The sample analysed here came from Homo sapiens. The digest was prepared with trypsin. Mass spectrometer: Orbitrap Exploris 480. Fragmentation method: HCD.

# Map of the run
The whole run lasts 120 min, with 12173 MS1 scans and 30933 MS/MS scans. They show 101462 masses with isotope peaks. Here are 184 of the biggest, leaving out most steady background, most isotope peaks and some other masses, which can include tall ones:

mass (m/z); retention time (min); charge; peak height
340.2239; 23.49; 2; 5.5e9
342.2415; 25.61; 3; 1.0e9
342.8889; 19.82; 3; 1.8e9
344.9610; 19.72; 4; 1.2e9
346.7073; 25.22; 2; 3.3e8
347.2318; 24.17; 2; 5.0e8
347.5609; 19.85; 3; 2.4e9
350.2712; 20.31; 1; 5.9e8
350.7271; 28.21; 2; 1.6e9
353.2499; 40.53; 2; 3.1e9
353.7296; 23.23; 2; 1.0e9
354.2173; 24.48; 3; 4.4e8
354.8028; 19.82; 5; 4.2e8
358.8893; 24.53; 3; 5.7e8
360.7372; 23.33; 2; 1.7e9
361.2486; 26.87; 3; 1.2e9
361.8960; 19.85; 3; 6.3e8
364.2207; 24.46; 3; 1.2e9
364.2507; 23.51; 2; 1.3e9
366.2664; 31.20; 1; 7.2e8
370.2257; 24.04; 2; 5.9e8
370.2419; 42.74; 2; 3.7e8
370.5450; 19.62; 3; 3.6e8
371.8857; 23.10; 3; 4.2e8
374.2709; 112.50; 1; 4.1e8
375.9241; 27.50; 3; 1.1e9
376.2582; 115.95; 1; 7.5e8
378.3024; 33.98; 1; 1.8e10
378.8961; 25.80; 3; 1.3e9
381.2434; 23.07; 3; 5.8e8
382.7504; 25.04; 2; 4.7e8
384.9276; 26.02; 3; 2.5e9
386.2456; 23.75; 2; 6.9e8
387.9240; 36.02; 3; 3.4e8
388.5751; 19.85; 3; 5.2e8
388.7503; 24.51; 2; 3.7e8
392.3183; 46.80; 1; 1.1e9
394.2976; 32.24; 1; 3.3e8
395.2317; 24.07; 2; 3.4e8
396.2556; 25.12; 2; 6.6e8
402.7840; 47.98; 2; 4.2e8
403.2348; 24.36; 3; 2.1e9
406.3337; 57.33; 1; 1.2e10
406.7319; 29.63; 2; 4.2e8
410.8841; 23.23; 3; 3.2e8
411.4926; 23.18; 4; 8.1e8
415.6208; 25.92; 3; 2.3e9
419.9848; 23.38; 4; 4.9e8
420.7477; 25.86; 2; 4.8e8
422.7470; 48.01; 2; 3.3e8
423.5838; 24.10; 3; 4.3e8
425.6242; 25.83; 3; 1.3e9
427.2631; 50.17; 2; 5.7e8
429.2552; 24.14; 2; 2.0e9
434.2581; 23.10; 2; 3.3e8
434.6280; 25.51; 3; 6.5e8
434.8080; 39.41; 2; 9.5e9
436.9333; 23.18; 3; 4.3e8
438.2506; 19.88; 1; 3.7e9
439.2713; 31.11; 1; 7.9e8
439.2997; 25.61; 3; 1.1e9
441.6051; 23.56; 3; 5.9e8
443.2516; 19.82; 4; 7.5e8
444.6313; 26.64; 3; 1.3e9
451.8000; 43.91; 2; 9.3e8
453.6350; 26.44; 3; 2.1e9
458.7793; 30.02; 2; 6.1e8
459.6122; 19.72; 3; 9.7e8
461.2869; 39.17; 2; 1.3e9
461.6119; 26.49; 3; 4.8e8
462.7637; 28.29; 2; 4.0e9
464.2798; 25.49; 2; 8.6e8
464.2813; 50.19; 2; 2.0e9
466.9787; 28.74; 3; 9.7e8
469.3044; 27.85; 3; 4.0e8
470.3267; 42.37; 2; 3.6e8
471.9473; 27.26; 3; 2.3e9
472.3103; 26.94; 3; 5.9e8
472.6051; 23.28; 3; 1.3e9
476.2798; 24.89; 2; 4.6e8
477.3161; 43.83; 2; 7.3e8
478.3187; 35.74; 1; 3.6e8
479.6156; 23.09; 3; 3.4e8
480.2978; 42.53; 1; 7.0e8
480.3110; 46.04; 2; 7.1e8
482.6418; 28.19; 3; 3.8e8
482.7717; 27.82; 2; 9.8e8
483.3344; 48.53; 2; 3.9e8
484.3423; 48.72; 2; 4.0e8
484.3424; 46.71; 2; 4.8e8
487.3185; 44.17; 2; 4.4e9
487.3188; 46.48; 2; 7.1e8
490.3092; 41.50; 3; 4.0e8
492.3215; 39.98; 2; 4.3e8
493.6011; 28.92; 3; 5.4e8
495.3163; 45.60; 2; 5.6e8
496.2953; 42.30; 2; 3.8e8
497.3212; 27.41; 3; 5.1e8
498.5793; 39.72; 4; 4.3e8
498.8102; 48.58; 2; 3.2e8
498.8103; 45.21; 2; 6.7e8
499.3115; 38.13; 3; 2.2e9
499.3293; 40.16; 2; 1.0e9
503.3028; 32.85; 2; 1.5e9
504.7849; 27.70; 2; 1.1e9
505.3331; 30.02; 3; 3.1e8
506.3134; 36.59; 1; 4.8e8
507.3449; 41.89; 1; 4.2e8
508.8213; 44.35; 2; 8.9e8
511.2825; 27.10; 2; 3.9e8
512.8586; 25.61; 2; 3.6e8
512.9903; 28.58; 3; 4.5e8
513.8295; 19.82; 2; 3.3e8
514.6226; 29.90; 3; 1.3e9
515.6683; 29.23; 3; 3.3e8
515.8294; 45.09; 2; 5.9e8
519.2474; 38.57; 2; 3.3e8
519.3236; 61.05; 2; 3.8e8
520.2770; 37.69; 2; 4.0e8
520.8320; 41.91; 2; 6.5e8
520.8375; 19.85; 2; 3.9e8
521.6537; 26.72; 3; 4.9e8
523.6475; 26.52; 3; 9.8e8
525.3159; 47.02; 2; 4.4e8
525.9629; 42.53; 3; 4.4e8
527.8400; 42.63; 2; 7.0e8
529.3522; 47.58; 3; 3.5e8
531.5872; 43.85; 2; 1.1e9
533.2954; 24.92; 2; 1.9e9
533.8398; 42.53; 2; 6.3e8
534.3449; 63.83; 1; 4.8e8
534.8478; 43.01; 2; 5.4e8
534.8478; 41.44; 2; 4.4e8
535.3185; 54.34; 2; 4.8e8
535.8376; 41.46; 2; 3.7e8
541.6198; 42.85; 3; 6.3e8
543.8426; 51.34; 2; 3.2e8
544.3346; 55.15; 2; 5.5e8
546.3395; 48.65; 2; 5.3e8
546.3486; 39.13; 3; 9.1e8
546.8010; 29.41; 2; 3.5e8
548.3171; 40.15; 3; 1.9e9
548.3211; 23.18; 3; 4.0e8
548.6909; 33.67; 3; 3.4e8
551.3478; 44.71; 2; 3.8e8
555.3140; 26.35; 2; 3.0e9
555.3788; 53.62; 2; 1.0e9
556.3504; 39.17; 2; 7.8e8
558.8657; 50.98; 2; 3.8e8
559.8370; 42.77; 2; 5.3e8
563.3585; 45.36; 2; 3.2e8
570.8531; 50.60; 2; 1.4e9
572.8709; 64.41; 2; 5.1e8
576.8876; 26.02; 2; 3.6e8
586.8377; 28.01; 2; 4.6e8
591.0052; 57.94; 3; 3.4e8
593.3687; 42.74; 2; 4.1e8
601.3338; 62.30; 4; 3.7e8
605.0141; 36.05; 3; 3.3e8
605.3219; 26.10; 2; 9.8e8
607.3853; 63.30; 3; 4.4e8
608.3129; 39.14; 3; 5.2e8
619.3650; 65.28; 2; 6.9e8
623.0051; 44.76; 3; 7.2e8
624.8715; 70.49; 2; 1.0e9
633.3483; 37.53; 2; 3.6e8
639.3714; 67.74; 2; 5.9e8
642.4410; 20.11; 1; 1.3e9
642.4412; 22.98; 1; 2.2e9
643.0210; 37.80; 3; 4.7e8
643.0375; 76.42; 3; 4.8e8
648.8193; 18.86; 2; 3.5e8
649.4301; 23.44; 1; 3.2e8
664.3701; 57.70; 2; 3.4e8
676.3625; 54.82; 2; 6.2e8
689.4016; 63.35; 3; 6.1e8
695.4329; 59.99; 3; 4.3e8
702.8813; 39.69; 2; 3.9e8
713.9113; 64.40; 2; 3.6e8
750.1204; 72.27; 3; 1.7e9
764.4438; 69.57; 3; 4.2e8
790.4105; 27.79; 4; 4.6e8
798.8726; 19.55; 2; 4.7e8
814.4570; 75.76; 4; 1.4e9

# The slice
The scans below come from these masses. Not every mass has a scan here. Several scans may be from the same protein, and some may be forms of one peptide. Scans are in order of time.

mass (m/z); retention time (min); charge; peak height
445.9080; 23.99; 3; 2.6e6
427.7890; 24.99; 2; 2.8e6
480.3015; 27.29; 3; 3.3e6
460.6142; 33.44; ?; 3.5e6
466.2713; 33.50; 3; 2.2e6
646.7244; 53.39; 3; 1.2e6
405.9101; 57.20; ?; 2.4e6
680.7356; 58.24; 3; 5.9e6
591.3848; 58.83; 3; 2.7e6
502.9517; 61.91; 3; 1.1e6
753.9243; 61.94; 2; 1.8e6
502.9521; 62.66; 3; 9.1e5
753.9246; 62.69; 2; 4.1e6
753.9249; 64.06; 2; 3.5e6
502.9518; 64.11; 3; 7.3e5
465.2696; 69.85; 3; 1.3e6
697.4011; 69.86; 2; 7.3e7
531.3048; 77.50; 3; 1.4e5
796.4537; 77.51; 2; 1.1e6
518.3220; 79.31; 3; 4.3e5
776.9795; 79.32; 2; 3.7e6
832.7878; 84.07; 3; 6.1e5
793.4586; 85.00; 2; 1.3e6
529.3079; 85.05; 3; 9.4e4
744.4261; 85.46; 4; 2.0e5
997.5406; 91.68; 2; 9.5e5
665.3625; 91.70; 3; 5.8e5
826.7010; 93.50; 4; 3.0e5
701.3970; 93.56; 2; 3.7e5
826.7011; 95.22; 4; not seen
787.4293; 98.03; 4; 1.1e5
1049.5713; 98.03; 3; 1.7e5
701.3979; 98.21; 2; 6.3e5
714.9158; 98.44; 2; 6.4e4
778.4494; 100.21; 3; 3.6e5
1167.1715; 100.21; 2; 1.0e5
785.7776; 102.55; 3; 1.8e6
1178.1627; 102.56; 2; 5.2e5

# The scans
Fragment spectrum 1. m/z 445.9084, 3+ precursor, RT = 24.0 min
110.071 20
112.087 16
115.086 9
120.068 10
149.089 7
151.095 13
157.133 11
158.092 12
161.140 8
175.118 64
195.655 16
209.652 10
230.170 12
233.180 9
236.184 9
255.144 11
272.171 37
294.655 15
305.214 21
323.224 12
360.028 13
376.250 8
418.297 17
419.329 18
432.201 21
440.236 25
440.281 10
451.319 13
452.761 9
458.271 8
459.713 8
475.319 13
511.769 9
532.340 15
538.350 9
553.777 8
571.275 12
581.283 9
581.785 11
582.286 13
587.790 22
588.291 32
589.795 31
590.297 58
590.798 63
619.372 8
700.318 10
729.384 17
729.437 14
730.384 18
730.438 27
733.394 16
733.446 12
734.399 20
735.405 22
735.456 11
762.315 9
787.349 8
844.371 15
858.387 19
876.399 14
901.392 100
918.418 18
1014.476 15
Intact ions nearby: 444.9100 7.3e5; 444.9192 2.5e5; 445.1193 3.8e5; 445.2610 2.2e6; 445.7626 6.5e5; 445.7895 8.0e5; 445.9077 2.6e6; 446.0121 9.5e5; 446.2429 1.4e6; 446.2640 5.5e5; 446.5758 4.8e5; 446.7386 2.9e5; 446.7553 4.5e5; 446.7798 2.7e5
Putative peptide: (+304.21)-IGGSERC(+57.02)PR (confidence 0.99)
From: Cysteine and glycine-rich protein 1 (CSRP1, P21291)
Matched peaks:
| m/z | ion |
|---|---|
| 112.09 | imm. R-NH3 |
| 158.09 | y1-NH3 |
| 175.12 | y1 |
| 255.14 | y2-NH3 |
| 272.17 | y2 |
| 294.66 | y4++ |
| 305.21 | cleaved tag |
| 418.30 | b1 |
| 432.20 | y3 |
| 440.24 | prec-NH3+++ |
| 452.76 | b6++ |
| 459.71 | y8++ |
| 475.32 | b2 |
| 532.34 | b3 |
| 571.28 | y4-NH3 |
| 619.37 | b4 |
| 700.32 | y5-NH3 |
| 787.35 | y6-NH3 |
| 844.37 | y7-NH3 |
| 901.39 | y8-NH3 |
| 918.42 | y8 |

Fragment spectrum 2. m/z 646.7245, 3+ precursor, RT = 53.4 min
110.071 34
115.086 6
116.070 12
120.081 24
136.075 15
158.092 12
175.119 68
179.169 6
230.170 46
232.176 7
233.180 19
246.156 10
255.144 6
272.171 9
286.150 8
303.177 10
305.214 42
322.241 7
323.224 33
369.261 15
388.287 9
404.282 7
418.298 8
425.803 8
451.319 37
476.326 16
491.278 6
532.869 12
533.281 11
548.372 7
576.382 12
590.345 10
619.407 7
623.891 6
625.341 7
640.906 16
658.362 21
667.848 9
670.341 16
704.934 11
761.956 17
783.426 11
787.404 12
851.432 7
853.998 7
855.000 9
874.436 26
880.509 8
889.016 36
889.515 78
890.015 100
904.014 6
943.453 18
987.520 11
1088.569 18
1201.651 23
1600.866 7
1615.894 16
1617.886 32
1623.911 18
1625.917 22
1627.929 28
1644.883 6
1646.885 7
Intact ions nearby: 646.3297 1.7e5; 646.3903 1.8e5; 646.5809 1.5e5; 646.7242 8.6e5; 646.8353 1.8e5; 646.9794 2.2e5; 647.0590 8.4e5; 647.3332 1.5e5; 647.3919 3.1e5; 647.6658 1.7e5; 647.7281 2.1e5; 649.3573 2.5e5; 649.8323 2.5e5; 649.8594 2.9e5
Putative peptide: (+304.21)-K(+304.21)LTISEQNIQR (confidence 0.99)
From: Apolipoprotein B-100 (APOB, P04114)
Matched peaks:
| m/z | ion |
|---|---|
| 158.09 | y1-NH3 |
| 175.12 | y1 |
| 286.15 | y2-NH3 |
| 303.18 | y2 |
| 305.21 | cleaved tag |
| 369.26 | b1++ |
| 425.80 | b2++ |
| 476.33 | b3++ |
| 532.87 | b4++ |
| 576.38 | b5++ |
| 640.91 | b6++ |
| 658.36 | y5 |
| 704.93 | b7++ |
| 761.96 | b8++ |
| 787.40 | y6 |
| 874.44 | y7 |
| 987.52 | y8 |
| 1088.57 | y9 |
| 1201.65 | y10 |

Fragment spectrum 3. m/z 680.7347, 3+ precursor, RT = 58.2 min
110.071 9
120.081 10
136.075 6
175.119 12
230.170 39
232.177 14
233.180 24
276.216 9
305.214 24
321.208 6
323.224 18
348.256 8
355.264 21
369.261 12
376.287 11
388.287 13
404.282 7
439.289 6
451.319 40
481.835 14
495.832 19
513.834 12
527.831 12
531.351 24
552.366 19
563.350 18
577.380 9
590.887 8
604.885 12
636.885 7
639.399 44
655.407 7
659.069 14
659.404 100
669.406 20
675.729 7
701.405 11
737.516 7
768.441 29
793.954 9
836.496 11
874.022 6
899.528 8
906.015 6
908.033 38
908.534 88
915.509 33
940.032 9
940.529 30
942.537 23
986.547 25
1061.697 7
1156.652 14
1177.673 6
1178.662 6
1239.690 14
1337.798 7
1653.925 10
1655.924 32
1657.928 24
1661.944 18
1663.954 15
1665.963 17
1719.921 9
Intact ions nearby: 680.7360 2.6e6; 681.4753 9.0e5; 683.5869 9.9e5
Putative peptide: (+304.21)-K(+304.21)M(+15.99)GLAFESTK(+304.21) (confidence 0.99)
From: Apolipoprotein B-100 (APOB, P04114)
Matched peaks:
| m/z | ion |
|---|---|
| 120.08 | imm. F |
| 305.21 | cleaved tag |
| 369.26 | b1++ |
| 451.32 | y1 |
| 527.83 | b4++ |
| 552.37 | y2 |
| 563.35 | b5++ |
| 636.89 | b6++ |
| 639.40 | y3 |
| 659.40 | prec-CH4SO+++ |
| 701.41 | b7++ |
| 737.52 | b1 |
| 768.44 | y4 |
| 915.51 | y5 |
| 986.55 | y6 |
| 1061.70 | b5-CH4SO |
| 1156.65 | y8 |
| 1239.69 | y9-CH4SO |
| 1337.80 | b7-CH4SO |

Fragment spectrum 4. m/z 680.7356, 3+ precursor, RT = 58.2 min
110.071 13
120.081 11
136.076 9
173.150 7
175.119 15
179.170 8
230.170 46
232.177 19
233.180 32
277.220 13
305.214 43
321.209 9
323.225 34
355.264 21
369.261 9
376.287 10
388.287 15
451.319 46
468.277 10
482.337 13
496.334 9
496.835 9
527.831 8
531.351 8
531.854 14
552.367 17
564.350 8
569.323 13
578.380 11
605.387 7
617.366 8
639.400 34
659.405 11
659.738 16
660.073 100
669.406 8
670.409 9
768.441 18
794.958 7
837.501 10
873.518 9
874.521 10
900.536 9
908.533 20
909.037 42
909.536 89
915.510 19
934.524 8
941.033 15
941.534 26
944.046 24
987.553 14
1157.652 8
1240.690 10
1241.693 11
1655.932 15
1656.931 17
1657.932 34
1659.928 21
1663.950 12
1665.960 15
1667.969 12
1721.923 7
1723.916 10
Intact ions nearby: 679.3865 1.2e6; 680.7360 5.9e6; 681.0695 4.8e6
Same precursor as scan 3 and at about the same time. Recurring here: scan 3's b1++, b4++, y1, y2, y3, y4 and y5.
Putative peptide: (+304.21)-K(+304.21)M(+15.99)GLAFESTK(+304.21) (confidence 0.90)
From: Apolipoprotein B-100 (APOB, P04114)
Matched peaks:
| m/z | ion |
|---|---|
| 120.08 | imm. F |
| 305.21 | cleaved tag |
| 369.26 | b1++ |
| 451.32 | y1 |
| 527.83 | b4++ |
| 552.37 | y2 |
| 639.40 | y3 |
| 659.41 | prec-CH4SO+++ |
| 659.74 | prec-CH4SO+++ M+1 |
| 768.44 | y4 |
| 915.51 | y5 |

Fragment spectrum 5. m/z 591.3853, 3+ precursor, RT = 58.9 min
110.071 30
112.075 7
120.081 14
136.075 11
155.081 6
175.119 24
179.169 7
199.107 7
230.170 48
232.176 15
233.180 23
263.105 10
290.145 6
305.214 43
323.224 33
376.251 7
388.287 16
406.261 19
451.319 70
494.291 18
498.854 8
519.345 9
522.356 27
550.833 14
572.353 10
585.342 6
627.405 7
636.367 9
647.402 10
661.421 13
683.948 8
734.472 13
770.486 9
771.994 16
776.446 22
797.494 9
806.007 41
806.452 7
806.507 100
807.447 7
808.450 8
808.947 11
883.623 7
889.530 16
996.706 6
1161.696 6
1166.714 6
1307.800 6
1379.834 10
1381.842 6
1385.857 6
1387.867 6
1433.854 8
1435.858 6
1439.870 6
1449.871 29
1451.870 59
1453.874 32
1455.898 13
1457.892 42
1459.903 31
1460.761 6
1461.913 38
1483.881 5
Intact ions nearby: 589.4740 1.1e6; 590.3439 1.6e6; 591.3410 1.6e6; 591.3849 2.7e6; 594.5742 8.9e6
Putative peptide: (+304.21)-TLQELK(+304.21)K(+304.21) (confidence 0.98)
From: Apolipoprotein B-100 (APOB, P04114)
Matched peaks:
| m/z | ion |
|---|---|
| 305.21 | cleaved tag |
| 406.26 | b1 |
| 451.32 | y1 |
| 498.85 | y3++ |
| 519.35 | b2 |
| 627.41 | y5++ |
| 647.40 | b3 |
| 661.42 | b6++ |
| 683.95 | y6++ |
| 776.45 | b4 |
| 883.62 | y2 |
| 889.53 | b5 |
| 996.71 | y3 |

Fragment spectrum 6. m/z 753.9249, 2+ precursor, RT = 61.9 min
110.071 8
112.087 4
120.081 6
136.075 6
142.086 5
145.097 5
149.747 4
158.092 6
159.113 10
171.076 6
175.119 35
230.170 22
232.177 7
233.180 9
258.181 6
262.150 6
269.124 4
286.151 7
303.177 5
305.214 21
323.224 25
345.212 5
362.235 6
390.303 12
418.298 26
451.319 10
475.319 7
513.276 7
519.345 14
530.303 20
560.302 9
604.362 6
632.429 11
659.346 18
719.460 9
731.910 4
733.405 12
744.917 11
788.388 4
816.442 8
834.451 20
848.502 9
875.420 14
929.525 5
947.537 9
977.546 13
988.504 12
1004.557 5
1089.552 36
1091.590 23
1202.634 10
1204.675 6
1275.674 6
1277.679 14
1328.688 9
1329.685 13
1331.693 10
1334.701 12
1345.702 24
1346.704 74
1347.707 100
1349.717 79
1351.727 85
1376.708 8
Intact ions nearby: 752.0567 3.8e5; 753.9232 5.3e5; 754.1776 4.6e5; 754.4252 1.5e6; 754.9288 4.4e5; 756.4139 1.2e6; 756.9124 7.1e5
Putative peptide: (+304.21)-LTISEQ(+0.98)NIQR (confidence 0.99)
From: Apolipoprotein B-100 (APOB, P04114)
Matched peaks:
| m/z | ion |
|---|---|
| 112.09 | imm. R-NH3 |
| 158.09 | y1-NH3 |
| 175.12 | y1 |
| 286.15 | y2-NH3 |
| 303.18 | y2 |
| 305.21 | cleaved tag |
| 390.30 | a1 |
| 418.30 | b1 |
| 513.28 | y4-NH3 |
| 519.35 | b2 |
| 530.30 | y4 |
| 632.43 | b3 |
| 659.35 | y5 |
| 719.46 | b4 |
| 744.92 | prec-H2O++ |
| 788.39 | y6 |
| 848.50 | b5 |
| 875.42 | y7 |
| 977.55 | b6 |
| 988.50 | y8 |
| 1089.55 | y9 |
| 1091.59 | b7 |
| 1204.68 | b8 |

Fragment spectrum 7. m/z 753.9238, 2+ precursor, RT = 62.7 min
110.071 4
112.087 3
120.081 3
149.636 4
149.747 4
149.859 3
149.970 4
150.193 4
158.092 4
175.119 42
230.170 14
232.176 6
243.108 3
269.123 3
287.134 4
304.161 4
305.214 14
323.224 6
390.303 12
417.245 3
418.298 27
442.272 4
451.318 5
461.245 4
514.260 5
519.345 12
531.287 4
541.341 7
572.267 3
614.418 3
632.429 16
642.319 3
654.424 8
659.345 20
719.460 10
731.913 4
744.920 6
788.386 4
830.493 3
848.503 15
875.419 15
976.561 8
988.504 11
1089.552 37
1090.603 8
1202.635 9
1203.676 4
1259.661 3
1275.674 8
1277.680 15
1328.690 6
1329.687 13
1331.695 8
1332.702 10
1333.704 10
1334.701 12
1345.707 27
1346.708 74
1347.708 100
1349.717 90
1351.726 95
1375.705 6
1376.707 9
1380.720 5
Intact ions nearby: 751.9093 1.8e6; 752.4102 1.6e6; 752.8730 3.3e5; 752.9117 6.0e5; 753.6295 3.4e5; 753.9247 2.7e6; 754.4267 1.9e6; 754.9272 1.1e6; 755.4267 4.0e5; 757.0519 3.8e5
The same precursor as scan 6. A modification may sit on another residue here, which would move the fragments between the two sites. The peaks in common include that scan's b4, b5, y1, y5, y6, y7, y8 and y9.
Putative peptide: (+304.21)-LTISEQNIQ(+0.98)R (confidence 0.99)
From: Apolipoprotein B-100 (APOB, P04114)
Matched peaks:
| m/z | ion |
|---|---|
| 112.09 | imm. R-NH3 |
| 158.09 | y1-NH3 |
| 175.12 | y1 |
| 287.13 | y2-NH3 |
| 304.16 | y2 |
| 305.21 | cleaved tag |
| 390.30 | a1 |
| 417.25 | y3 |
| 418.30 | b1 |
| 514.26 | y4-NH3 |
| 519.35 | b2 |
| 531.29 | y4 |
| 614.42 | b3-H2O |
| 632.43 | b3 |
| 642.32 | y5-NH3 |
| 659.35 | y5 |
| 719.46 | b4 |
| 744.92 | prec-H2O++ |
| 788.39 | y6 |
| 830.49 | b5-H2O |
| 848.50 | b5 |
| 875.42 | y7 |
| 976.56 | b6 |
| 988.50 | y8 |
| 1089.55 | y9 |
| 1090.60 | b7 |

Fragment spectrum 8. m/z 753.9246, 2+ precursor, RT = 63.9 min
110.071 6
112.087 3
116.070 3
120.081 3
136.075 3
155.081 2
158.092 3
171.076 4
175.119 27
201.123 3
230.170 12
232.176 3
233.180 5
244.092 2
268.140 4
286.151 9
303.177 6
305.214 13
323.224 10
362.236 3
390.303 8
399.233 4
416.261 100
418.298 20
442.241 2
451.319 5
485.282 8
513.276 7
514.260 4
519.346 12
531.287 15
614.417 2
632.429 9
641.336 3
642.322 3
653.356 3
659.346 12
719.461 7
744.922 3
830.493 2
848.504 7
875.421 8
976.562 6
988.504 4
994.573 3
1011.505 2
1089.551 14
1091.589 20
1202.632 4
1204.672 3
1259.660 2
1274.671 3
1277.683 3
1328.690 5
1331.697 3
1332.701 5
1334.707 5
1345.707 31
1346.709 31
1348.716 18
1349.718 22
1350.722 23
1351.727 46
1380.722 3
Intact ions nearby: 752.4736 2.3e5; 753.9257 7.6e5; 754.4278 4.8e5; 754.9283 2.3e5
Same precursor as scan 6, but 2 min later. A modification may sit on another residue here, which would move the fragments between the two sites. Shared peaks include that scan's b7, b8, y1, y2, y5, y7, y8 and y9.
Putative peptide: (+304.21)-LTISEQN(+0.98)IQR (confidence 0.99)
From: Apolipoprotein B-100 (APOB, P04114)
Matched peaks:
| m/z | ion |
|---|---|
| 112.09 | imm. R-NH3 |
| 158.09 | y1-NH3 |
| 175.12 | y1 |
| 201.12 | int(IS) |
| 244.09 | int(QN(+0.98)) |
| 286.15 | y2-NH3 |
| 303.18 | y2 |
| 305.21 | cleaved tag |
| 390.30 | a1 |
| 399.23 | y3-NH3 |
| 416.26 | y3 |
| 418.30 | b1 |
| 513.28 | y4-H2O |
| 514.26 | y4-NH3 |
| 519.35 | b2 |
| 531.29 | y4 |
| 614.42 | b3-H2O |
| 632.43 | b3 |
| 642.32 | y5-NH3 |
| 659.35 | y5 |
| 719.46 | b4 |
| 744.92 | prec-H2O++ |
| 830.49 | b5-H2O |
| 848.50 | b5 |
| 875.42 | y7 |
| 976.56 | b6 |
| 988.50 | y8 |
| 1089.55 | y9 |
| 1091.59 | b7 |
| 1204.67 | b8 |

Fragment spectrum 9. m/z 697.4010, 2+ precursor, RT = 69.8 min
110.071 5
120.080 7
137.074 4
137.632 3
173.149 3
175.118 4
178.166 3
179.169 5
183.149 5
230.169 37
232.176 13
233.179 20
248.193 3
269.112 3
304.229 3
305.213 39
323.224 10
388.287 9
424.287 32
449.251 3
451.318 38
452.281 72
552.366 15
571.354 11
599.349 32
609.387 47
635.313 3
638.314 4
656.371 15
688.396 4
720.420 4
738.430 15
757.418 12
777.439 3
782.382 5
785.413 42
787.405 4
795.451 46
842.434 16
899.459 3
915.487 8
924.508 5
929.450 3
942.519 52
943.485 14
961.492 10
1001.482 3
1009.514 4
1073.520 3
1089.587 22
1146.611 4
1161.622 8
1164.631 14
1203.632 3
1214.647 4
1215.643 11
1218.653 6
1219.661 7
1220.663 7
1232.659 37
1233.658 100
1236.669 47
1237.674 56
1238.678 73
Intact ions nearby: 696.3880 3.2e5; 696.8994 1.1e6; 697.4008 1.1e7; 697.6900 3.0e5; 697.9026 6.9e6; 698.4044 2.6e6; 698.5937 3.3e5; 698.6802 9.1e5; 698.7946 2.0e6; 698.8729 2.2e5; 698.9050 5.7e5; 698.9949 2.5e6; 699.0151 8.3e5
Putative peptide: (+304.21)-FFGEGTK(+304.21) (confidence 0.99)
From: Apolipoprotein B-100 (APOB, P04114)
Matched peaks:
| m/z | ion |
|---|---|
| 120.08 | imm. F |
| 305.21 | cleaved tag |
| 424.29 | a1 |
| 451.32 | y1 |
| 452.28 | b1 |
| 552.37 | y2 |
| 571.35 | a2 |
| 599.35 | b2 |
| 609.39 | y3 |
| 656.37 | b3 |
| 688.40 | prec-H2O++ |
| 720.42 | y4-H2O |
| 738.43 | y4 |
| 757.42 | a4 |
| 777.44 | y5-H2O |
| 785.41 | b4 |
| 795.45 | y5 |
| 842.43 | b5 |
| 915.49 | a6 |
| 924.51 | y6-H2O |
| 942.52 | y6 |
| 943.49 | b6 |

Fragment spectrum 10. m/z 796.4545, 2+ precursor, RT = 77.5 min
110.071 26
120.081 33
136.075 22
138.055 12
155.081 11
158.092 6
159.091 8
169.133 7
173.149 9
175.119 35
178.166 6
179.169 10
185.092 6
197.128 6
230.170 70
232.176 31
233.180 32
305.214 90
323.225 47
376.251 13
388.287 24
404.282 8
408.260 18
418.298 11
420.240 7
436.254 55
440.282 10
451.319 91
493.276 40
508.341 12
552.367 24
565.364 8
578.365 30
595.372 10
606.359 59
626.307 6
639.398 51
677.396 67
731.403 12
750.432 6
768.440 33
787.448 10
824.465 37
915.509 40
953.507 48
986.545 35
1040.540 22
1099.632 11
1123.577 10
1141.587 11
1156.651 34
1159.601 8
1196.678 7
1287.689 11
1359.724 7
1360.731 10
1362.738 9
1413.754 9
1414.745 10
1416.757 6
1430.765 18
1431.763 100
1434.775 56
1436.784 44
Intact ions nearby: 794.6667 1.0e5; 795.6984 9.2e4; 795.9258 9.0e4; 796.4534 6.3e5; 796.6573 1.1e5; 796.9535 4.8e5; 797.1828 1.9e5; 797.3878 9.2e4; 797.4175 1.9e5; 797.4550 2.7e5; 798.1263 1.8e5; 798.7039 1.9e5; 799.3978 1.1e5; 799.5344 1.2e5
Against scan 3, the neutral mass is about 448.29 Da lighter. Recurring here: scan 3's y1, y2, y3, y4, y5, y6 and y8.
Putative peptide: (+304.21)-MGLAFESTK(+304.21) (confidence 0.99)
From: Apolipoprotein B-100 (APOB, P04114)
Matched peaks:
| m/z | ion |
|---|---|
| 120.08 | imm. F |
| 305.21 | cleaved tag |
| 408.26 | a1 |
| 436.25 | b1 |
| 451.32 | y1 |
| 493.28 | b2 |
| 552.37 | y2 |
| 578.37 | a3 |
| 606.36 | b3 |
| 639.40 | y3 |
| 677.40 | b4 |
| 750.43 | y4-H2O |
| 768.44 | y4 |
| 787.45 | prec-H2O++ |
| 824.47 | b5 |
| 915.51 | y5 |
| 953.51 | b6 |
| 986.55 | y6 |
| 1040.54 | b7 |
| 1099.63 | y7 |
| 1123.58 | b8-H2O |
| 1141.59 | b8 |
| 1156.65 | y8 |

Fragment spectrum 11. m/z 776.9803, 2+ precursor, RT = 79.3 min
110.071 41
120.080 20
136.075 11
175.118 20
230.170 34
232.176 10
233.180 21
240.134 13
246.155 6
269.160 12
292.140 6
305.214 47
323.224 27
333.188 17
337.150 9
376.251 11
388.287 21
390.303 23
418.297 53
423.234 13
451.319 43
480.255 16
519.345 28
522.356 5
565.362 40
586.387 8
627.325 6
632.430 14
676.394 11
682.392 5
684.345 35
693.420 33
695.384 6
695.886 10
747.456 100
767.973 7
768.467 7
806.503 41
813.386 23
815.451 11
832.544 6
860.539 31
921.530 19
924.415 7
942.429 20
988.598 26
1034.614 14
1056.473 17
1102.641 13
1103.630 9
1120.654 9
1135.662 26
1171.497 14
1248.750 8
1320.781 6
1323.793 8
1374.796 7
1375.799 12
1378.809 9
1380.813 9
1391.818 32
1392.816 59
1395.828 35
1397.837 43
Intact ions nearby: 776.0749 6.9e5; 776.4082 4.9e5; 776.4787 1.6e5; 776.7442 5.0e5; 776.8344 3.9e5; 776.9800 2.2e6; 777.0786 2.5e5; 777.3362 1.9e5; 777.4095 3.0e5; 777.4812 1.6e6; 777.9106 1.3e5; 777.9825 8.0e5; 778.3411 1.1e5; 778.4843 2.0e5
Putative peptide: (+304.21)-LTLDIQNK(+304.21) (confidence 0.99)
From: Apolipoprotein B-100 (APOB, P04114)
Matched peaks:
| m/z | ion |
|---|---|
| 305.21 | cleaved tag |
| 390.30 | a1 |
| 418.30 | b1 |
| 451.32 | y1 |
| 519.35 | b2 |
| 565.36 | y2 |
| 632.43 | b3 |
| 676.39 | y3-NH3 |
| 693.42 | y3 |
| 747.46 | b4 |
| 767.97 | prec-H2O++ |
| 768.47 | prec-NH3++ |
| 806.50 | y4 |
| 832.54 | a5 |
| 860.54 | b5 |
| 921.53 | y5 |
| 988.60 | b6 |
| 1034.61 | y6 |
| 1102.64 | b7 |
| 1135.66 | y7 |

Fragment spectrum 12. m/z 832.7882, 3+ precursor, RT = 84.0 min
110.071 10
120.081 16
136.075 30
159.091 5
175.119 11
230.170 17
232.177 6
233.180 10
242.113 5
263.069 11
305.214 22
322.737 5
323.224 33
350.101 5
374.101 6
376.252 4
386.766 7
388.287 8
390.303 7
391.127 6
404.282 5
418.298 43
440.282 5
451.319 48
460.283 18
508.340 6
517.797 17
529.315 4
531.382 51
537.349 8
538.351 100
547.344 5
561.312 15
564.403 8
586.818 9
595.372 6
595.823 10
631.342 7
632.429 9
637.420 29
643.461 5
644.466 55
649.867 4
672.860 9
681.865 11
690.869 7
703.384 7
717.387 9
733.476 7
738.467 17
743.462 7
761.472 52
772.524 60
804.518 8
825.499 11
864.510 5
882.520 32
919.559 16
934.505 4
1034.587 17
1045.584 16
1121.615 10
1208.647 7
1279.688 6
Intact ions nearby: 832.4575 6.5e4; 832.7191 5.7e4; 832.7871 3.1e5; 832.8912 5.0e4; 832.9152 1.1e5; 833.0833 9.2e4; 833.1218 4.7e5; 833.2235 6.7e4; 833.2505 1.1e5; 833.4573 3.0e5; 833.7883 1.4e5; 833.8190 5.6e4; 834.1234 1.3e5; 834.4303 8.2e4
Putative peptide: (+304.21)-LLLQM(+15.99)DSSATAYGSTVSK(+304.21) (confidence 0.99)
From: Apolipoprotein B-100 (APOB, P04114)
Matched peaks:
| m/z | ion |
|---|---|
| 136.08 | imm. Y |
| 263.07 | int(M(+15.99)D) |
| 305.21 | cleaved tag |
| 350.10 | int(M(+15.99)DS) |
| 390.30 | a1 |
| 391.13 | int(QM(+15.99)D) |
| 418.30 | b1 |
| 451.32 | y1 |
| 531.38 | b2 |
| 538.35 | y2 |
| 637.42 | y3 |
| 644.47 | b3 |
| 738.47 | y4 |
| 772.52 | b4 |
| 825.50 | y5 |
| 864.51 | y6-H2O |
| 882.52 | y6 |
| 919.56 | b5 |
| 1034.59 | b6 |
| 1045.58 | y7 |
| 1121.62 | b7 |
| 1208.65 | b8 |
| 1279.69 | b9 |

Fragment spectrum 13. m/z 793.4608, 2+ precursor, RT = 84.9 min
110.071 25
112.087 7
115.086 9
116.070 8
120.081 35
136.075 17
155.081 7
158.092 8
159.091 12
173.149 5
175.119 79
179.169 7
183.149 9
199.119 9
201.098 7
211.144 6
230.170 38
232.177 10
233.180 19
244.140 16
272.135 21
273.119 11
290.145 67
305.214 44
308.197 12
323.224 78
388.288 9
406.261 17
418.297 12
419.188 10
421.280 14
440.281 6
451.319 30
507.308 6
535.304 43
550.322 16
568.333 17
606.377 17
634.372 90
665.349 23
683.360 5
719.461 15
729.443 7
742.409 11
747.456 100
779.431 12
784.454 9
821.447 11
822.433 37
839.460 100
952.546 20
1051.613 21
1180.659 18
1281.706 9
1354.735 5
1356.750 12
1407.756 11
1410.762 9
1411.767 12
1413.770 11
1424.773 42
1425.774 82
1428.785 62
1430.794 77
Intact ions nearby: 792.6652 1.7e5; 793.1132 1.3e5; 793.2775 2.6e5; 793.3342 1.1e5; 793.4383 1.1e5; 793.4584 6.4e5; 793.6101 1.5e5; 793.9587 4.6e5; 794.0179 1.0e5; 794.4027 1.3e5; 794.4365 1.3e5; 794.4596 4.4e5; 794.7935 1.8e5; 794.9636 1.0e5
Putative peptide: (+304.21)-TEVIPPLIEN(+0.98)R (confidence 0.99)
From: Apolipoprotein B-100 (APOB, P04114)
Matched peaks:
| m/z | ion |
|---|---|
| 112.09 | imm. R-NH3 |
| 158.09 | y1-NH3 |
| 175.12 | y1 |
| 183.15 | int(IP-CO) |
| 211.14 | int(IP) |
| 272.14 | y2-H2O |
| 273.12 | y2-NH3 |
| 290.15 | y2 |
| 305.21 | cleaved tag |
| 308.20 | int(IPP) |
| 406.26 | b1 |
| 419.19 | y3 |
| 421.28 | int(IPPL) |
| 507.31 | a2 |
| 535.30 | b2 |
| 550.32 | int(PPLIE) |
| 606.38 | a3 |
| 634.37 | b3 |
| 665.35 | int(PPLIEN(+0.98)) |
| 719.46 | a4 |
| 729.44 | b4-H2O |
| 742.41 | y6 |
| 747.46 | b4 |
| 784.45 | prec-H2O++ |
| 821.45 | y7-H2O |
| 822.43 | y7-NH3 |
| 839.46 | y7 |
| 952.55 | y8 |
| 1051.61 | y9 |
| 1180.66 | y10 |

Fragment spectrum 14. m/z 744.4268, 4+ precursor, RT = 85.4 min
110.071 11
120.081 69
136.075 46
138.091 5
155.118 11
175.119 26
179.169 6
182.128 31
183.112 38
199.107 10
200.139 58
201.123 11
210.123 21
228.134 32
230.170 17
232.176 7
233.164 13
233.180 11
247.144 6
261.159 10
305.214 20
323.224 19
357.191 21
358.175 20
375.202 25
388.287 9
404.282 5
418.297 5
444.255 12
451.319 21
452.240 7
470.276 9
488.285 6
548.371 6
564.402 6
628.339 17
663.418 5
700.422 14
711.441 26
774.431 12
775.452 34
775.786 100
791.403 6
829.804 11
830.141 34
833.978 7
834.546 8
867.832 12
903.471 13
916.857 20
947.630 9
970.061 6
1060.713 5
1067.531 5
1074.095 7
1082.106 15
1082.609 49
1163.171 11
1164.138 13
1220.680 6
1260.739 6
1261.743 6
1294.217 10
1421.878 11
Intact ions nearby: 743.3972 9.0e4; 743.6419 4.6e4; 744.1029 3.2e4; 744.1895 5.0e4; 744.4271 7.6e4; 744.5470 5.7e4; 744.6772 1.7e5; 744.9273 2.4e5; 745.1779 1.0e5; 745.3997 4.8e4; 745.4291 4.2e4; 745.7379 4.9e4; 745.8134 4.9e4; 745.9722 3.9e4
Putative peptide: QVFLYPEK(+304.21)DEPTYILNIK(+304.21)R (confidence 0.99)
From: Apolipoprotein B-100 (APOB, P04114)
Matched peaks:
| m/z | ion |
|---|---|
| 120.08 | imm. F |
| 136.08 | imm. Y |
| 175.12 | y1 |
| 200.14 | a2 |
| 210.12 | b2-H2O |
| 228.13 | b2 |
| 305.21 | cleaved tag |
| 357.19 | b3-H2O |
| 358.18 | b3-NH3 |
| 375.20 | b3 |
| 470.28 | b4-H2O |
| 488.29 | b4 |
| 711.44 | y9++ |
| 774.43 | int(PEK(+304.21)D) |
| 775.45 | y14+++ |
| 829.80 | y15+++ |
| 834.55 | y4 |
| 903.47 | int(PEK(+304.21)DE) |
| 947.63 | y5 |
| 1060.71 | y6 |
| 1421.88 | y9 |

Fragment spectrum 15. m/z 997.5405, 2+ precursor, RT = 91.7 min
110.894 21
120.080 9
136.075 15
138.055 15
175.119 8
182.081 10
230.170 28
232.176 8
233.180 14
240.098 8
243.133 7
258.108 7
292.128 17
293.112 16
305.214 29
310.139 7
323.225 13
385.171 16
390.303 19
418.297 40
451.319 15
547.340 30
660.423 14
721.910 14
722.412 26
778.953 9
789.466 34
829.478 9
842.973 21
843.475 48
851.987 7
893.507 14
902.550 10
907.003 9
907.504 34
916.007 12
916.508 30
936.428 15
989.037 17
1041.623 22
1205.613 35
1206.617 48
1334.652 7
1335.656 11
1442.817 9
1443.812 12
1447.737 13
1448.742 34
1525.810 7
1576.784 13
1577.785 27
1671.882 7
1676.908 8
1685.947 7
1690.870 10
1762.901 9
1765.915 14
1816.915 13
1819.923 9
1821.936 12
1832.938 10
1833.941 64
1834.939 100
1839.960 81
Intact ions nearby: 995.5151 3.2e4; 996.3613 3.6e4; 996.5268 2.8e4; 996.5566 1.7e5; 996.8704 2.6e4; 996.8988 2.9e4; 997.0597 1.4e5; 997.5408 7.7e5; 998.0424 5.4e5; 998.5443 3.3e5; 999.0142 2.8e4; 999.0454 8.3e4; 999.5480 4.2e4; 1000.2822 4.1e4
Putative peptide: (+304.21)-LELELRPTGEIEQY (confidence 0.99)
From: Apolipoprotein B-100 (APOB, P04114)
Matched peaks:
| m/z | ion |
|---|---|
| 136.08 | imm. Y |
| 182.08 | y1 |
| 292.13 | y2-H2O |
| 293.11 | y2-NH3 |
| 305.21 | cleaved tag |
| 310.14 | y2 |
| 385.17 | int(PTGE) |
| 390.30 | a1 |
| 418.30 | b1 |
| 547.34 | b2 |
| 660.42 | b3 |
| 721.91 | b10++ |
| 789.47 | b4 |
| 842.97 | b12++ |
| 902.55 | b5 |
| 907.00 | b13++ |
| 936.43 | y8 |
| 1041.62 | b6-NH3 |
| 1205.61 | y10 |
| 1206.62 | y10 M+1 |
| 1334.65 | y11 |
| 1335.66 | y11 M+1 |
| 1442.82 | b10 |
| 1443.81 | b10 M+1 |
| 1447.74 | y12 |
| 1576.78 | y13 |

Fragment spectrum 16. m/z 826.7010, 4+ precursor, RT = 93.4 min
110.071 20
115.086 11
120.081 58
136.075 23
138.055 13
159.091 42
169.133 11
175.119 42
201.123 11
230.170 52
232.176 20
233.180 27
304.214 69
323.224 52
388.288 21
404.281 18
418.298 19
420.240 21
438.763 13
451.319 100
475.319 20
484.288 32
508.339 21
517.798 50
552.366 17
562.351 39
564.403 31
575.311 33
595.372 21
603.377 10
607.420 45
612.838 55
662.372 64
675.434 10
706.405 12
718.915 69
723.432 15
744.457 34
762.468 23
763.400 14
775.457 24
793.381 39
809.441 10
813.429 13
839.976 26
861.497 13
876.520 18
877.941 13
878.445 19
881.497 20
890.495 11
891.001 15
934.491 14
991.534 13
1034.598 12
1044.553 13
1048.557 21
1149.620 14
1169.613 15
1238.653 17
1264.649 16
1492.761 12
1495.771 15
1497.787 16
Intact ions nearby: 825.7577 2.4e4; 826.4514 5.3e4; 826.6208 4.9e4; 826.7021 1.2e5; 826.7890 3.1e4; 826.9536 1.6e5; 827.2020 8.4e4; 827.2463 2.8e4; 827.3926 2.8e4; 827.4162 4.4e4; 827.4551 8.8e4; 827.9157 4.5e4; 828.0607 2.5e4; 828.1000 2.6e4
Putative peptide: (+304.21)-DK(+304.21)DQEVLLQ(+0.98)TFLDDASPGDK(+304.21)R (confidence 0.99)
From: Apolipoprotein B-100 (APOB, P04114)
Matched peaks:
| m/z | ion |
|---|---|
| 120.08 | imm. F |
| 175.12 | y1 |
| 304.21 | y2++ |
| 420.24 | b1 |
| 438.76 | y5++ |
| 484.29 | b3++ |
| 517.80 | y7++ |
| 575.31 | y8++ |
| 607.42 | y2 |
| 612.84 | b5++ |
| 662.37 | b6++ |
| 718.92 | b7++ |
| 775.46 | b8++ |
| 813.43 | y12++ |
| 839.98 | b9++ |
| 876.52 | y5 |
| 877.94 | y13++ |
| 878.45 | y13++ M+1 |
| 881.50 | b10-H2O++ |
| 890.50 | b10++ |
| 891.00 | b10++ M+1 |
| 934.49 | y14++ |
| 1034.60 | y7 |
| 1149.62 | y8 |
| 1264.65 | y9 |

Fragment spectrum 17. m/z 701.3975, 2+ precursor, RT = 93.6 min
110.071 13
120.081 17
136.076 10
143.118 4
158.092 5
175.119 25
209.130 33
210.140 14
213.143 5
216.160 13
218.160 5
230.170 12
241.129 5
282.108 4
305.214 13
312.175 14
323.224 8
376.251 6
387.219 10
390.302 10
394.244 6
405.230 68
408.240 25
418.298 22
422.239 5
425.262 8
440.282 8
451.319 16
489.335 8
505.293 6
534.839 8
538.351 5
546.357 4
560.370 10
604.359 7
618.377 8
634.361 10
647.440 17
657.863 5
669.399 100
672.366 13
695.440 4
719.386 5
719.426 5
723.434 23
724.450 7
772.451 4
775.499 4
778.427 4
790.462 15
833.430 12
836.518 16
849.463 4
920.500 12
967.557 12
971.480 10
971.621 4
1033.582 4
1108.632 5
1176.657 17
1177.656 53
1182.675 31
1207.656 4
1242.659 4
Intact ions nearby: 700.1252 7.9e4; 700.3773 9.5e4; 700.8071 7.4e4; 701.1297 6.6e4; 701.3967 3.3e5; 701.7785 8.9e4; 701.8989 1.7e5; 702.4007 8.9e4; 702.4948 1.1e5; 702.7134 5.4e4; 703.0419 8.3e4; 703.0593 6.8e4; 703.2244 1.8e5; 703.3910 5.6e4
Putative peptide: (+304.21)-LAAYLMLM(+15.99)R (confidence 0.90); or (+304.21)-LAAYLM(+15.99)LMR (confidence 0.05)
The fragments leave the site open.
From: Apolipoprotein B-100 (APOB, P04114)
Matched peaks under the best match:
| m/z | ion |
|---|---|
| 136.08 | imm. Y |
| 158.09 | y1-NH3 |
| 175.12 | y1 |
| 305.21 | cleaved tag |
| 390.30 | a1 |
| 418.30 | b1 |
| 489.34 | b2 |
| 560.37 | b3 |
| 669.40 | prec-CH4SO++ |
| 695.44 | a4 |
| 723.43 | b4 |
| 778.43 | y6-CH4SO |
| 836.52 | b5 |
| 849.46 | y7-CH4SO |
| 920.50 | y8-CH4SO |
| 967.56 | b6 |

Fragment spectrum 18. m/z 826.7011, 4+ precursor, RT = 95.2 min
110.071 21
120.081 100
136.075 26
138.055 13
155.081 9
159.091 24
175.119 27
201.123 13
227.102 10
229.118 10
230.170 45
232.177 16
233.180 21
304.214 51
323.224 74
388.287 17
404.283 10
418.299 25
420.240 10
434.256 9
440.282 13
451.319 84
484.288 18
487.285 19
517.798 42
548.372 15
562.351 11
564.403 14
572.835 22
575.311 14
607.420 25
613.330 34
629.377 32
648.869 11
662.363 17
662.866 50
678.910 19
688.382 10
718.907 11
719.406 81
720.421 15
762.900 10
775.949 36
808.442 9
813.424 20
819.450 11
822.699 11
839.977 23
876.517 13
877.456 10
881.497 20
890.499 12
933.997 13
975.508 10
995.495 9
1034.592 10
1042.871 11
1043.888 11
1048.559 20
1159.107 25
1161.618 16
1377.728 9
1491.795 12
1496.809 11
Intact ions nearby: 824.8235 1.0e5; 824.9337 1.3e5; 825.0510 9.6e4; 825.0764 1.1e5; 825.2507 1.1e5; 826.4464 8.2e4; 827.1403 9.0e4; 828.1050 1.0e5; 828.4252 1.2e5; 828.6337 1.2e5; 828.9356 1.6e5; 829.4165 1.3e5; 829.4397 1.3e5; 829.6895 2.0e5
Same precursor as scan 16, but 2 min later. A modification may sit on another residue here, which would move the fragments between the two sites. The peaks in common include scan 16's y1, y2, y2++, y5, y7, y7++, y8++ and y12++.
Putative peptide: (+304.21)-DK(+304.21)DQ(+0.98)EVLLQTFLDDASPGDK(+304.21)R (confidence 0.95)
From: Apolipoprotein B-100 (APOB, P04114)
Matched peaks:
| m/z | ion |
|---|---|
| 120.08 | imm. F |
| 155.08 | int(PG) |
| 175.12 | y1 |
| 201.12 | int(EV-CO) |
| 229.12 | int(EV) |
| 304.21 | y2++ |
| 420.24 | b1 |
| 484.29 | b3++ |
| 517.80 | y7++ |
| 575.31 | y8++ |
| 607.42 | y2 |
| 613.33 | b5++ |
| 662.87 | b6++ |
| 719.41 | b7++ |
| 762.90 | y11++ |
| 775.95 | b8++ |
| 813.42 | y12++ |
| 839.98 | b9++ |
| 876.52 | y5 |
| 877.46 | y13++ |
| 881.50 | b10-H2O++ |
| 890.50 | b10++ |
| 934.00 | y14++ |
| 1034.59 | y7 |
| 1043.89 | b20+++ |
| 1377.73 | y10 |

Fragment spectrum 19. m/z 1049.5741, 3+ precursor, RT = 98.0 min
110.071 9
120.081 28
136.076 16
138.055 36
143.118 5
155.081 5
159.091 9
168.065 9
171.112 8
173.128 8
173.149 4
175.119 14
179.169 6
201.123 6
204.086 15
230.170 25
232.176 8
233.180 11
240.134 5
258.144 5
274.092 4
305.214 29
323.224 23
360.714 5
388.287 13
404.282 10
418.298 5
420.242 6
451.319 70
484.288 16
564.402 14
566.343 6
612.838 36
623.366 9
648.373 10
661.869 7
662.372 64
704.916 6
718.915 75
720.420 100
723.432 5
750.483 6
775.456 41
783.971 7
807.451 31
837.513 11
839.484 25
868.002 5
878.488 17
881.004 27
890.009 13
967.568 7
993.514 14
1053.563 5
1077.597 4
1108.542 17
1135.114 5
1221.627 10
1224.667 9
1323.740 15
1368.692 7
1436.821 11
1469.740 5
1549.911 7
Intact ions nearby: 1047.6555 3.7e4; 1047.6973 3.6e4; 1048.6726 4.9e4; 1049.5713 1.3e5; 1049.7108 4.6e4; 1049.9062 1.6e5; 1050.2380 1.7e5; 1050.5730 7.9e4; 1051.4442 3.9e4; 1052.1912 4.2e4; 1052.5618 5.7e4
Relative to scan 16, this peptide measures about 157.07 Da lighter. Recurring here: that scan's b1, b3++, b5++, b6++, b7++ and b8++.
Putative peptide: (+304.21)-DK(+304.21)DQEVLLQTFLDDASPGDK(+304.21) (confidence 0.99)
From: Apolipoprotein B-100 (APOB, P04114)
Matched peaks:
| m/z | ion |
|---|---|
| 120.08 | imm. F |
| 155.08 | int(PG) |
| 305.21 | cleaved tag |
| 360.71 | y4++ |
| 420.24 | b1 |
| 451.32 | y1 |
| 484.29 | b3++ |
| 566.34 | y2 |
| 612.84 | b5++ |
| 623.37 | y3 |
| 662.37 | b6++ |
| 718.92 | b7++ |
| 720.42 | y4 |
| 775.46 | b8++ |
| 807.45 | y5 |
| 839.48 | b9++ |
| 878.49 | y6 |
| 881.00 | b10-H2O++ |
| 890.01 | b10++ |
| 967.57 | b3 |
| 993.51 | y7 |
| 1077.60 | b13++ |
| 1108.54 | y8 |
| 1135.11 | b14++ |
| 1221.63 | y9 |
| 1224.67 | b5 |
| 1323.74 | b6 |
| 1368.69 | y10 |
| 1436.82 | b7 |
| 1469.74 | y11 |
| 1549.91 | b8 |

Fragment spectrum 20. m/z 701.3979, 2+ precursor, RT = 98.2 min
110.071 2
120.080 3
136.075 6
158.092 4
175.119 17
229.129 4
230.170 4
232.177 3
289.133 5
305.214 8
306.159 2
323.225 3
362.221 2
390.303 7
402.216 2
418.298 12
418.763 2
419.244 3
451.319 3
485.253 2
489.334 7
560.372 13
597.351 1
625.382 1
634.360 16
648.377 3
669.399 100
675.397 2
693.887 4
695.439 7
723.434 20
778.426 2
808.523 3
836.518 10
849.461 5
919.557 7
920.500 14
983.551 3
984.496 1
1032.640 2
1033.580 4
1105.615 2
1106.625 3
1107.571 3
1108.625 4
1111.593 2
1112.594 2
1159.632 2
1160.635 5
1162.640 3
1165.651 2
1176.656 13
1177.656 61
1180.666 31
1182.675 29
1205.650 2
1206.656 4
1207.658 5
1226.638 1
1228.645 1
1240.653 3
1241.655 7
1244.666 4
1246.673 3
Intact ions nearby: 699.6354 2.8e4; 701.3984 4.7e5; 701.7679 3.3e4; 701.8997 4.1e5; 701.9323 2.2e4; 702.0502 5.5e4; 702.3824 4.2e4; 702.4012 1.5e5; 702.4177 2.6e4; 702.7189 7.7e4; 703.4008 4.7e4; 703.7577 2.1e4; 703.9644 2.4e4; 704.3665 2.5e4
The same precursor as scan 17, but 5 min later. A modification may sit on another residue here, which would move the fragments between the two sites. Shared peaks include that scan's b1, b2, b3, b4, b5 and y1.
Putative peptide: (+304.21)-LAAYLM(+15.99)LMR (confidence 0.99)
From: Apolipoprotein B-100 (APOB, P04114)
Matched peaks:
| m/z | ion |
|---|---|
| 136.08 | imm. Y |
| 158.09 | y1-NH3 |
| 175.12 | y1 |
| 289.13 | y2-NH3 |
| 305.21 | cleaved tag |
| 306.16 | y2 |
| 390.30 | a1 |
| 402.22 | y3-NH3 |
| 418.30 | b1 |
| 419.24 | y3 |
| 489.33 | b2 |
| 560.37 | b3 |
| 669.40 | prec-CH4SO++ |
| 695.44 | a4 |
| 723.43 | b4 |
| 778.43 | y6-CH4SO |
| 808.52 | a5 |
| 836.52 | b5 |
| 849.46 | y7-CH4SO |
| 919.56 | b6-CH4SO |
| 920.50 | y8-CH4SO |
| 983.55 | b6 |
| 984.50 | y8 |
| 1032.64 | b7-CH4SO |

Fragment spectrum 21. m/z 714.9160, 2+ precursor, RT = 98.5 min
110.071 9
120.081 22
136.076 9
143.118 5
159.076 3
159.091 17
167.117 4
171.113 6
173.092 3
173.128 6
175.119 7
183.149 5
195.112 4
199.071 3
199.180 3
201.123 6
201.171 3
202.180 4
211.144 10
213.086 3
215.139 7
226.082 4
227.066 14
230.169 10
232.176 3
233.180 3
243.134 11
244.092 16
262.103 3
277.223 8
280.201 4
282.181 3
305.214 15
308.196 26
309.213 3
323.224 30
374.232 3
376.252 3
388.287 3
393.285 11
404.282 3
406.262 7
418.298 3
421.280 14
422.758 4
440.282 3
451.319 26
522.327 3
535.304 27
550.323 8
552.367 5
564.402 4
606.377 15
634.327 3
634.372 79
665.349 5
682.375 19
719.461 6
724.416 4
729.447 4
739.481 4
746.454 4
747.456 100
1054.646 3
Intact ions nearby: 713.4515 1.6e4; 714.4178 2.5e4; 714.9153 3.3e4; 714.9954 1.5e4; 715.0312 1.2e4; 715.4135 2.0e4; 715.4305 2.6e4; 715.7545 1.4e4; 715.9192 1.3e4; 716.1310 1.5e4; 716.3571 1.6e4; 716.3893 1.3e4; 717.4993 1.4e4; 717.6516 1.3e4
Compared with scan 13, this peptide measures about 157.09 Da lighter. Recurring here: scan 13's b1, b2, b3 and b4. Moved by the same mass: scan 13's y3 to 262.10 (y2 here), y7 to 682.38 (y6 here).
Putative peptide: (+304.21)-TEVIPPLIEN (confidence 0.99)
From: Apolipoprotein B-100 (APOB, P04114)
Matched peaks:
| m/z | ion |
|---|---|
| 167.12 | int(PP-CO) |
| 183.15 | int(IP-CO) |
| 195.11 | int(PP) |
| 211.14 | int(IP) |
| 215.14 | int(IE-CO) |
| 243.13 | int(IE) |
| 244.09 | y2-H2O |
| 262.10 | y2 |
| 305.21 | cleaved tag |
| 308.20 | int(IPP) |
| 406.26 | b1 |
| 421.28 | int(IPPL) |
| 535.30 | b2 |
| 550.32 | int(PPLIE) |
| 606.38 | a3 |
| 634.37 | b3 |
| 665.35 | y6-NH3 |
| 682.38 | y6 |
| 719.46 | a4 |
| 729.45 | b4-H2O |
| 747.46 | b4 |
| 1054.65 | b7 |

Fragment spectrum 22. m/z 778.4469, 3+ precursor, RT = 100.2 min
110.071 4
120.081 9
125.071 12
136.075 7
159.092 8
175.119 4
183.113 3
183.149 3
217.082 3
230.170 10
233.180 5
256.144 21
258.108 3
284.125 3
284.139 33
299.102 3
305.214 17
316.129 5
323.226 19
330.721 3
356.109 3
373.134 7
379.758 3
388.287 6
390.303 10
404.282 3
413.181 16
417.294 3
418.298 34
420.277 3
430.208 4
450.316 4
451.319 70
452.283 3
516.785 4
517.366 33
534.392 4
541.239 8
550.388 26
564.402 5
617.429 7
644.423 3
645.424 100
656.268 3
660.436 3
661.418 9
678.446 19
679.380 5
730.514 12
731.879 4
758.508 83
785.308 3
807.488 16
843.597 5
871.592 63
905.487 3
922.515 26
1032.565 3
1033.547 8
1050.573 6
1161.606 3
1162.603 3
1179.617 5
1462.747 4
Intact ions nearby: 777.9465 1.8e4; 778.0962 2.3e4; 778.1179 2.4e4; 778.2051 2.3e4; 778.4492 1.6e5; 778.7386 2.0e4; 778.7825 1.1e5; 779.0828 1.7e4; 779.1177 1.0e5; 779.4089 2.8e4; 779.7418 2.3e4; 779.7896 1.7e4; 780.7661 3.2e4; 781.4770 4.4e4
Putative peptide: (+304.21)-IVQILPWEQN(+0.98)EQVK(+304.21) (confidence 0.99)
From: Apolipoprotein B-100 (APOB, P04114)
Matched peaks:
| m/z | ion |
|---|---|
| 159.09 | imm. W |
| 256.14 | int(PW-CO) |
| 258.11 | int(EQ) |
| 284.14 | int(PW) |
| 305.21 | cleaved tag |
| 316.13 | int(WE) |
| 373.13 | int(EQN(+0.98)) |
| 390.30 | a1 |
| 413.18 | int(PWE) |
| 418.30 | b1 |
| 451.32 | y1 |
| 452.28 | int(QILP) |
| 516.79 | y6-H2O++ |
| 517.37 | b2 |
| 541.24 | int(PWEQ) |
| 550.39 | y2 |
| 617.43 | a3 |
| 645.42 | b3 |
| 656.27 | int(PWEQN(+0.98)) |
| 660.44 | y3-H2O |
| 661.42 | y3-NH3 |
| 678.45 | y3 |
| 730.51 | a4 |
| 731.88 | y9++ |
| 758.51 | b4 |
| 785.31 | int(PWEQN(+0.98)E) |
| 807.49 | y4 |
| 843.60 | a5 |
| 871.59 | b5 |
| 905.49 | y5-NH3 |
| 922.52 | y5 |
| 1032.57 | y6-H2O |
| 1033.55 | y6-NH3 |
| 1050.57 | y6 |
| 1161.61 | y7-H2O |
| 1162.60 | y7-H2O M+1 |
| 1179.62 | y7 |
| 1462.75 | y9 |

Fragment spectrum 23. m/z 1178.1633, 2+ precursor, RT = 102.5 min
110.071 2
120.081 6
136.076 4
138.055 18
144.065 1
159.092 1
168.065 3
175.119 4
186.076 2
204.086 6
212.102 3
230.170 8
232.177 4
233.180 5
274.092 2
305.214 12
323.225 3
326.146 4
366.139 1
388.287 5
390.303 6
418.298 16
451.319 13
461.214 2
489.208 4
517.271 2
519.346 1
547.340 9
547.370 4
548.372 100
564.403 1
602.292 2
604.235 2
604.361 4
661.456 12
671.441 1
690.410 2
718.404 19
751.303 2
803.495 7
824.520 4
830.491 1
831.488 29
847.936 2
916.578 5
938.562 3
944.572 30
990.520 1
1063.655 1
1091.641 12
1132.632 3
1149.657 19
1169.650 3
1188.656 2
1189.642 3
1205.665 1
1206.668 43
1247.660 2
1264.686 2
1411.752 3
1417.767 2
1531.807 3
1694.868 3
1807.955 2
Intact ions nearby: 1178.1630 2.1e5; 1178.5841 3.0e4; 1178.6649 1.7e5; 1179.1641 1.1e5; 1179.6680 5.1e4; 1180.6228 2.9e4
Putative peptide: (+304.21)-IEGNLIFDPNNYLPK(+304.21) (confidence 0.99)
From: Apolipoprotein B-100 (APOB, P04114)
Matched peaks:
| m/z | ion |
|---|---|
| 120.08 | imm. F |
| 136.08 | imm. Y |
| 212.10 | int(PN) |
| 305.21 | cleaved tag |
| 326.15 | int(PNN) |
| 390.30 | a1 |
| 418.30 | b1 |
| 451.32 | y1 |
| 489.21 | int(PNNY) |
| 519.35 | a2 |
| 547.34 | b2 |
| 548.37 | y2 |
| 602.29 | int(PNNYL) |
| 604.36 | b3 |
| 661.46 | y3 |
| 690.41 | a4 |
| 718.40 | b4 |
| 803.50 | a5 |
| 824.52 | y4 |
| 831.49 | b5 |
| 916.58 | a6 |
| 938.56 | y5 |
| 944.57 | b6 |
| 1091.64 | b7 |
| 1132.63 | y7-NH3 |
| 1149.66 | y7 |
| 1169.65 | prec-NH3++ |
| 1188.66 | b8-H2O |
| 1189.64 | b8-NH3 |
| 1206.67 | b8 |
| 1247.66 | y8-NH3 |
| 1264.69 | y8 |
| 1411.75 | y9 |
| 1417.77 | b10 |
| 1531.81 | b11 |
| 1694.87 | b12 |
| 1807.96 | b13 |

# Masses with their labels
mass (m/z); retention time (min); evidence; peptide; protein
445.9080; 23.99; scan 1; (+304.21)-IGGSERC(+57.02)PR; CSRP1
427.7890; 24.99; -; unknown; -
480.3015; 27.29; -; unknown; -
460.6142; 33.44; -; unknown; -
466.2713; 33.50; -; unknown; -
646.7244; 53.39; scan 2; (+304.21)-K(+304.21)LTISEQNIQR; APOB
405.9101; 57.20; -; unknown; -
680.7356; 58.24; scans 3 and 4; (+304.21)-K(+304.21)M(+15.99)GLAFESTK(+304.21); APOB
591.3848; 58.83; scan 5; (+304.21)-TLQELK(+304.21)K(+304.21); APOB
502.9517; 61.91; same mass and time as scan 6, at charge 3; (+304.21)-LTISEQ(+0.98)NIQR; APOB
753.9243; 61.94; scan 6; (+304.21)-LTISEQ(+0.98)NIQR; APOB
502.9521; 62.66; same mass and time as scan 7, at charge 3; (+304.21)-LTISEQNIQ(+0.98)R; APOB
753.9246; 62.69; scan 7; (+304.21)-LTISEQNIQ(+0.98)R; APOB
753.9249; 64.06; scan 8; (+304.21)-LTISEQN(+0.98)IQR; APOB
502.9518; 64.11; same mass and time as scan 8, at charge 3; (+304.21)-LTISEQN(+0.98)IQR; APOB
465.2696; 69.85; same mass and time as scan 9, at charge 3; (+304.21)-FFGEGTK(+304.21); APOB
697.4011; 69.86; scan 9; (+304.21)-FFGEGTK(+304.21); APOB
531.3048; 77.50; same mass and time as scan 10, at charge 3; (+304.21)-MGLAFESTK(+304.21); APOB
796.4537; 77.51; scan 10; (+304.21)-MGLAFESTK(+304.21); APOB
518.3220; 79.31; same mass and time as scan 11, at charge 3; (+304.21)-LTLDIQNK(+304.21); APOB
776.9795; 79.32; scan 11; (+304.21)-LTLDIQNK(+304.21); APOB
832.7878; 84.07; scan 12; (+304.21)-LLLQM(+15.99)DSSATAYGSTVSK(+304.21); APOB
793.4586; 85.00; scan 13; (+304.21)-TEVIPPLIEN(+0.98)R; APOB
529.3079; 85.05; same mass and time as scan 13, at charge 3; (+304.21)-TEVIPPLIEN(+0.98)R; APOB
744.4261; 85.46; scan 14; QVFLYPEK(+304.21)DEPTYILNIK(+304.21)R; APOB
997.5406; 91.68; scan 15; (+304.21)-LELELRPTGEIEQY; APOB
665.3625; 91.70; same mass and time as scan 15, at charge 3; (+304.21)-LELELRPTGEIEQY; APOB
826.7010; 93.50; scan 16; (+304.21)-DK(+304.21)DQEVLLQ(+0.98)TFLDDASPGDK(+304.21)R; APOB
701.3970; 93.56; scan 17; (+304.21)-LAAYLMLM(+15.99)R (site uncertain); APOB
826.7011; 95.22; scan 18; (+304.21)-DK(+304.21)DQ(+0.98)EVLLQTFLDDASPGDK(+304.21)R; APOB
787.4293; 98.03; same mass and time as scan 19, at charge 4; (+304.21)-DK(+304.21)DQEVLLQTFLDDASPGDK(+304.21); APOB
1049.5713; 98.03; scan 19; (+304.21)-DK(+304.21)DQEVLLQTFLDDASPGDK(+304.21); APOB
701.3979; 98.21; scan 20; (+304.21)-LAAYLM(+15.99)LMR; APOB
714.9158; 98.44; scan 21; (+304.21)-TEVIPPLIEN; APOB
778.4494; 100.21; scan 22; (+304.21)-IVQILPWEQN(+0.98)EQVK(+304.21); APOB
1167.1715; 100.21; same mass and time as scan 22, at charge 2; (+304.21)-IVQILPWEQN(+0.98)EQVK(+304.21); APOB
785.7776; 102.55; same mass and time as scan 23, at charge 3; (+304.21)-IEGNLIFDPNNYLPK(+304.21); APOB
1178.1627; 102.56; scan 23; (+304.21)-IEGNLIFDPNNYLPK(+304.21); APOB

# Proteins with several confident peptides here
- Scans 2, 3, 4, 5, 6, 7, 8, 9, 10, 11, 12, 13, 14, 15, 16, 17, 18, 19, 20, 21, 22 and 23: 17 peptides of Apolipoprotein B-100 (APOB, P04114). These scans cover residues 140-158, 298-314, 328-344, 538-567, 577-590, 655-669, 950-960, 1001-1014, 1092-1099 and 1146-1163 of its 4563 residues.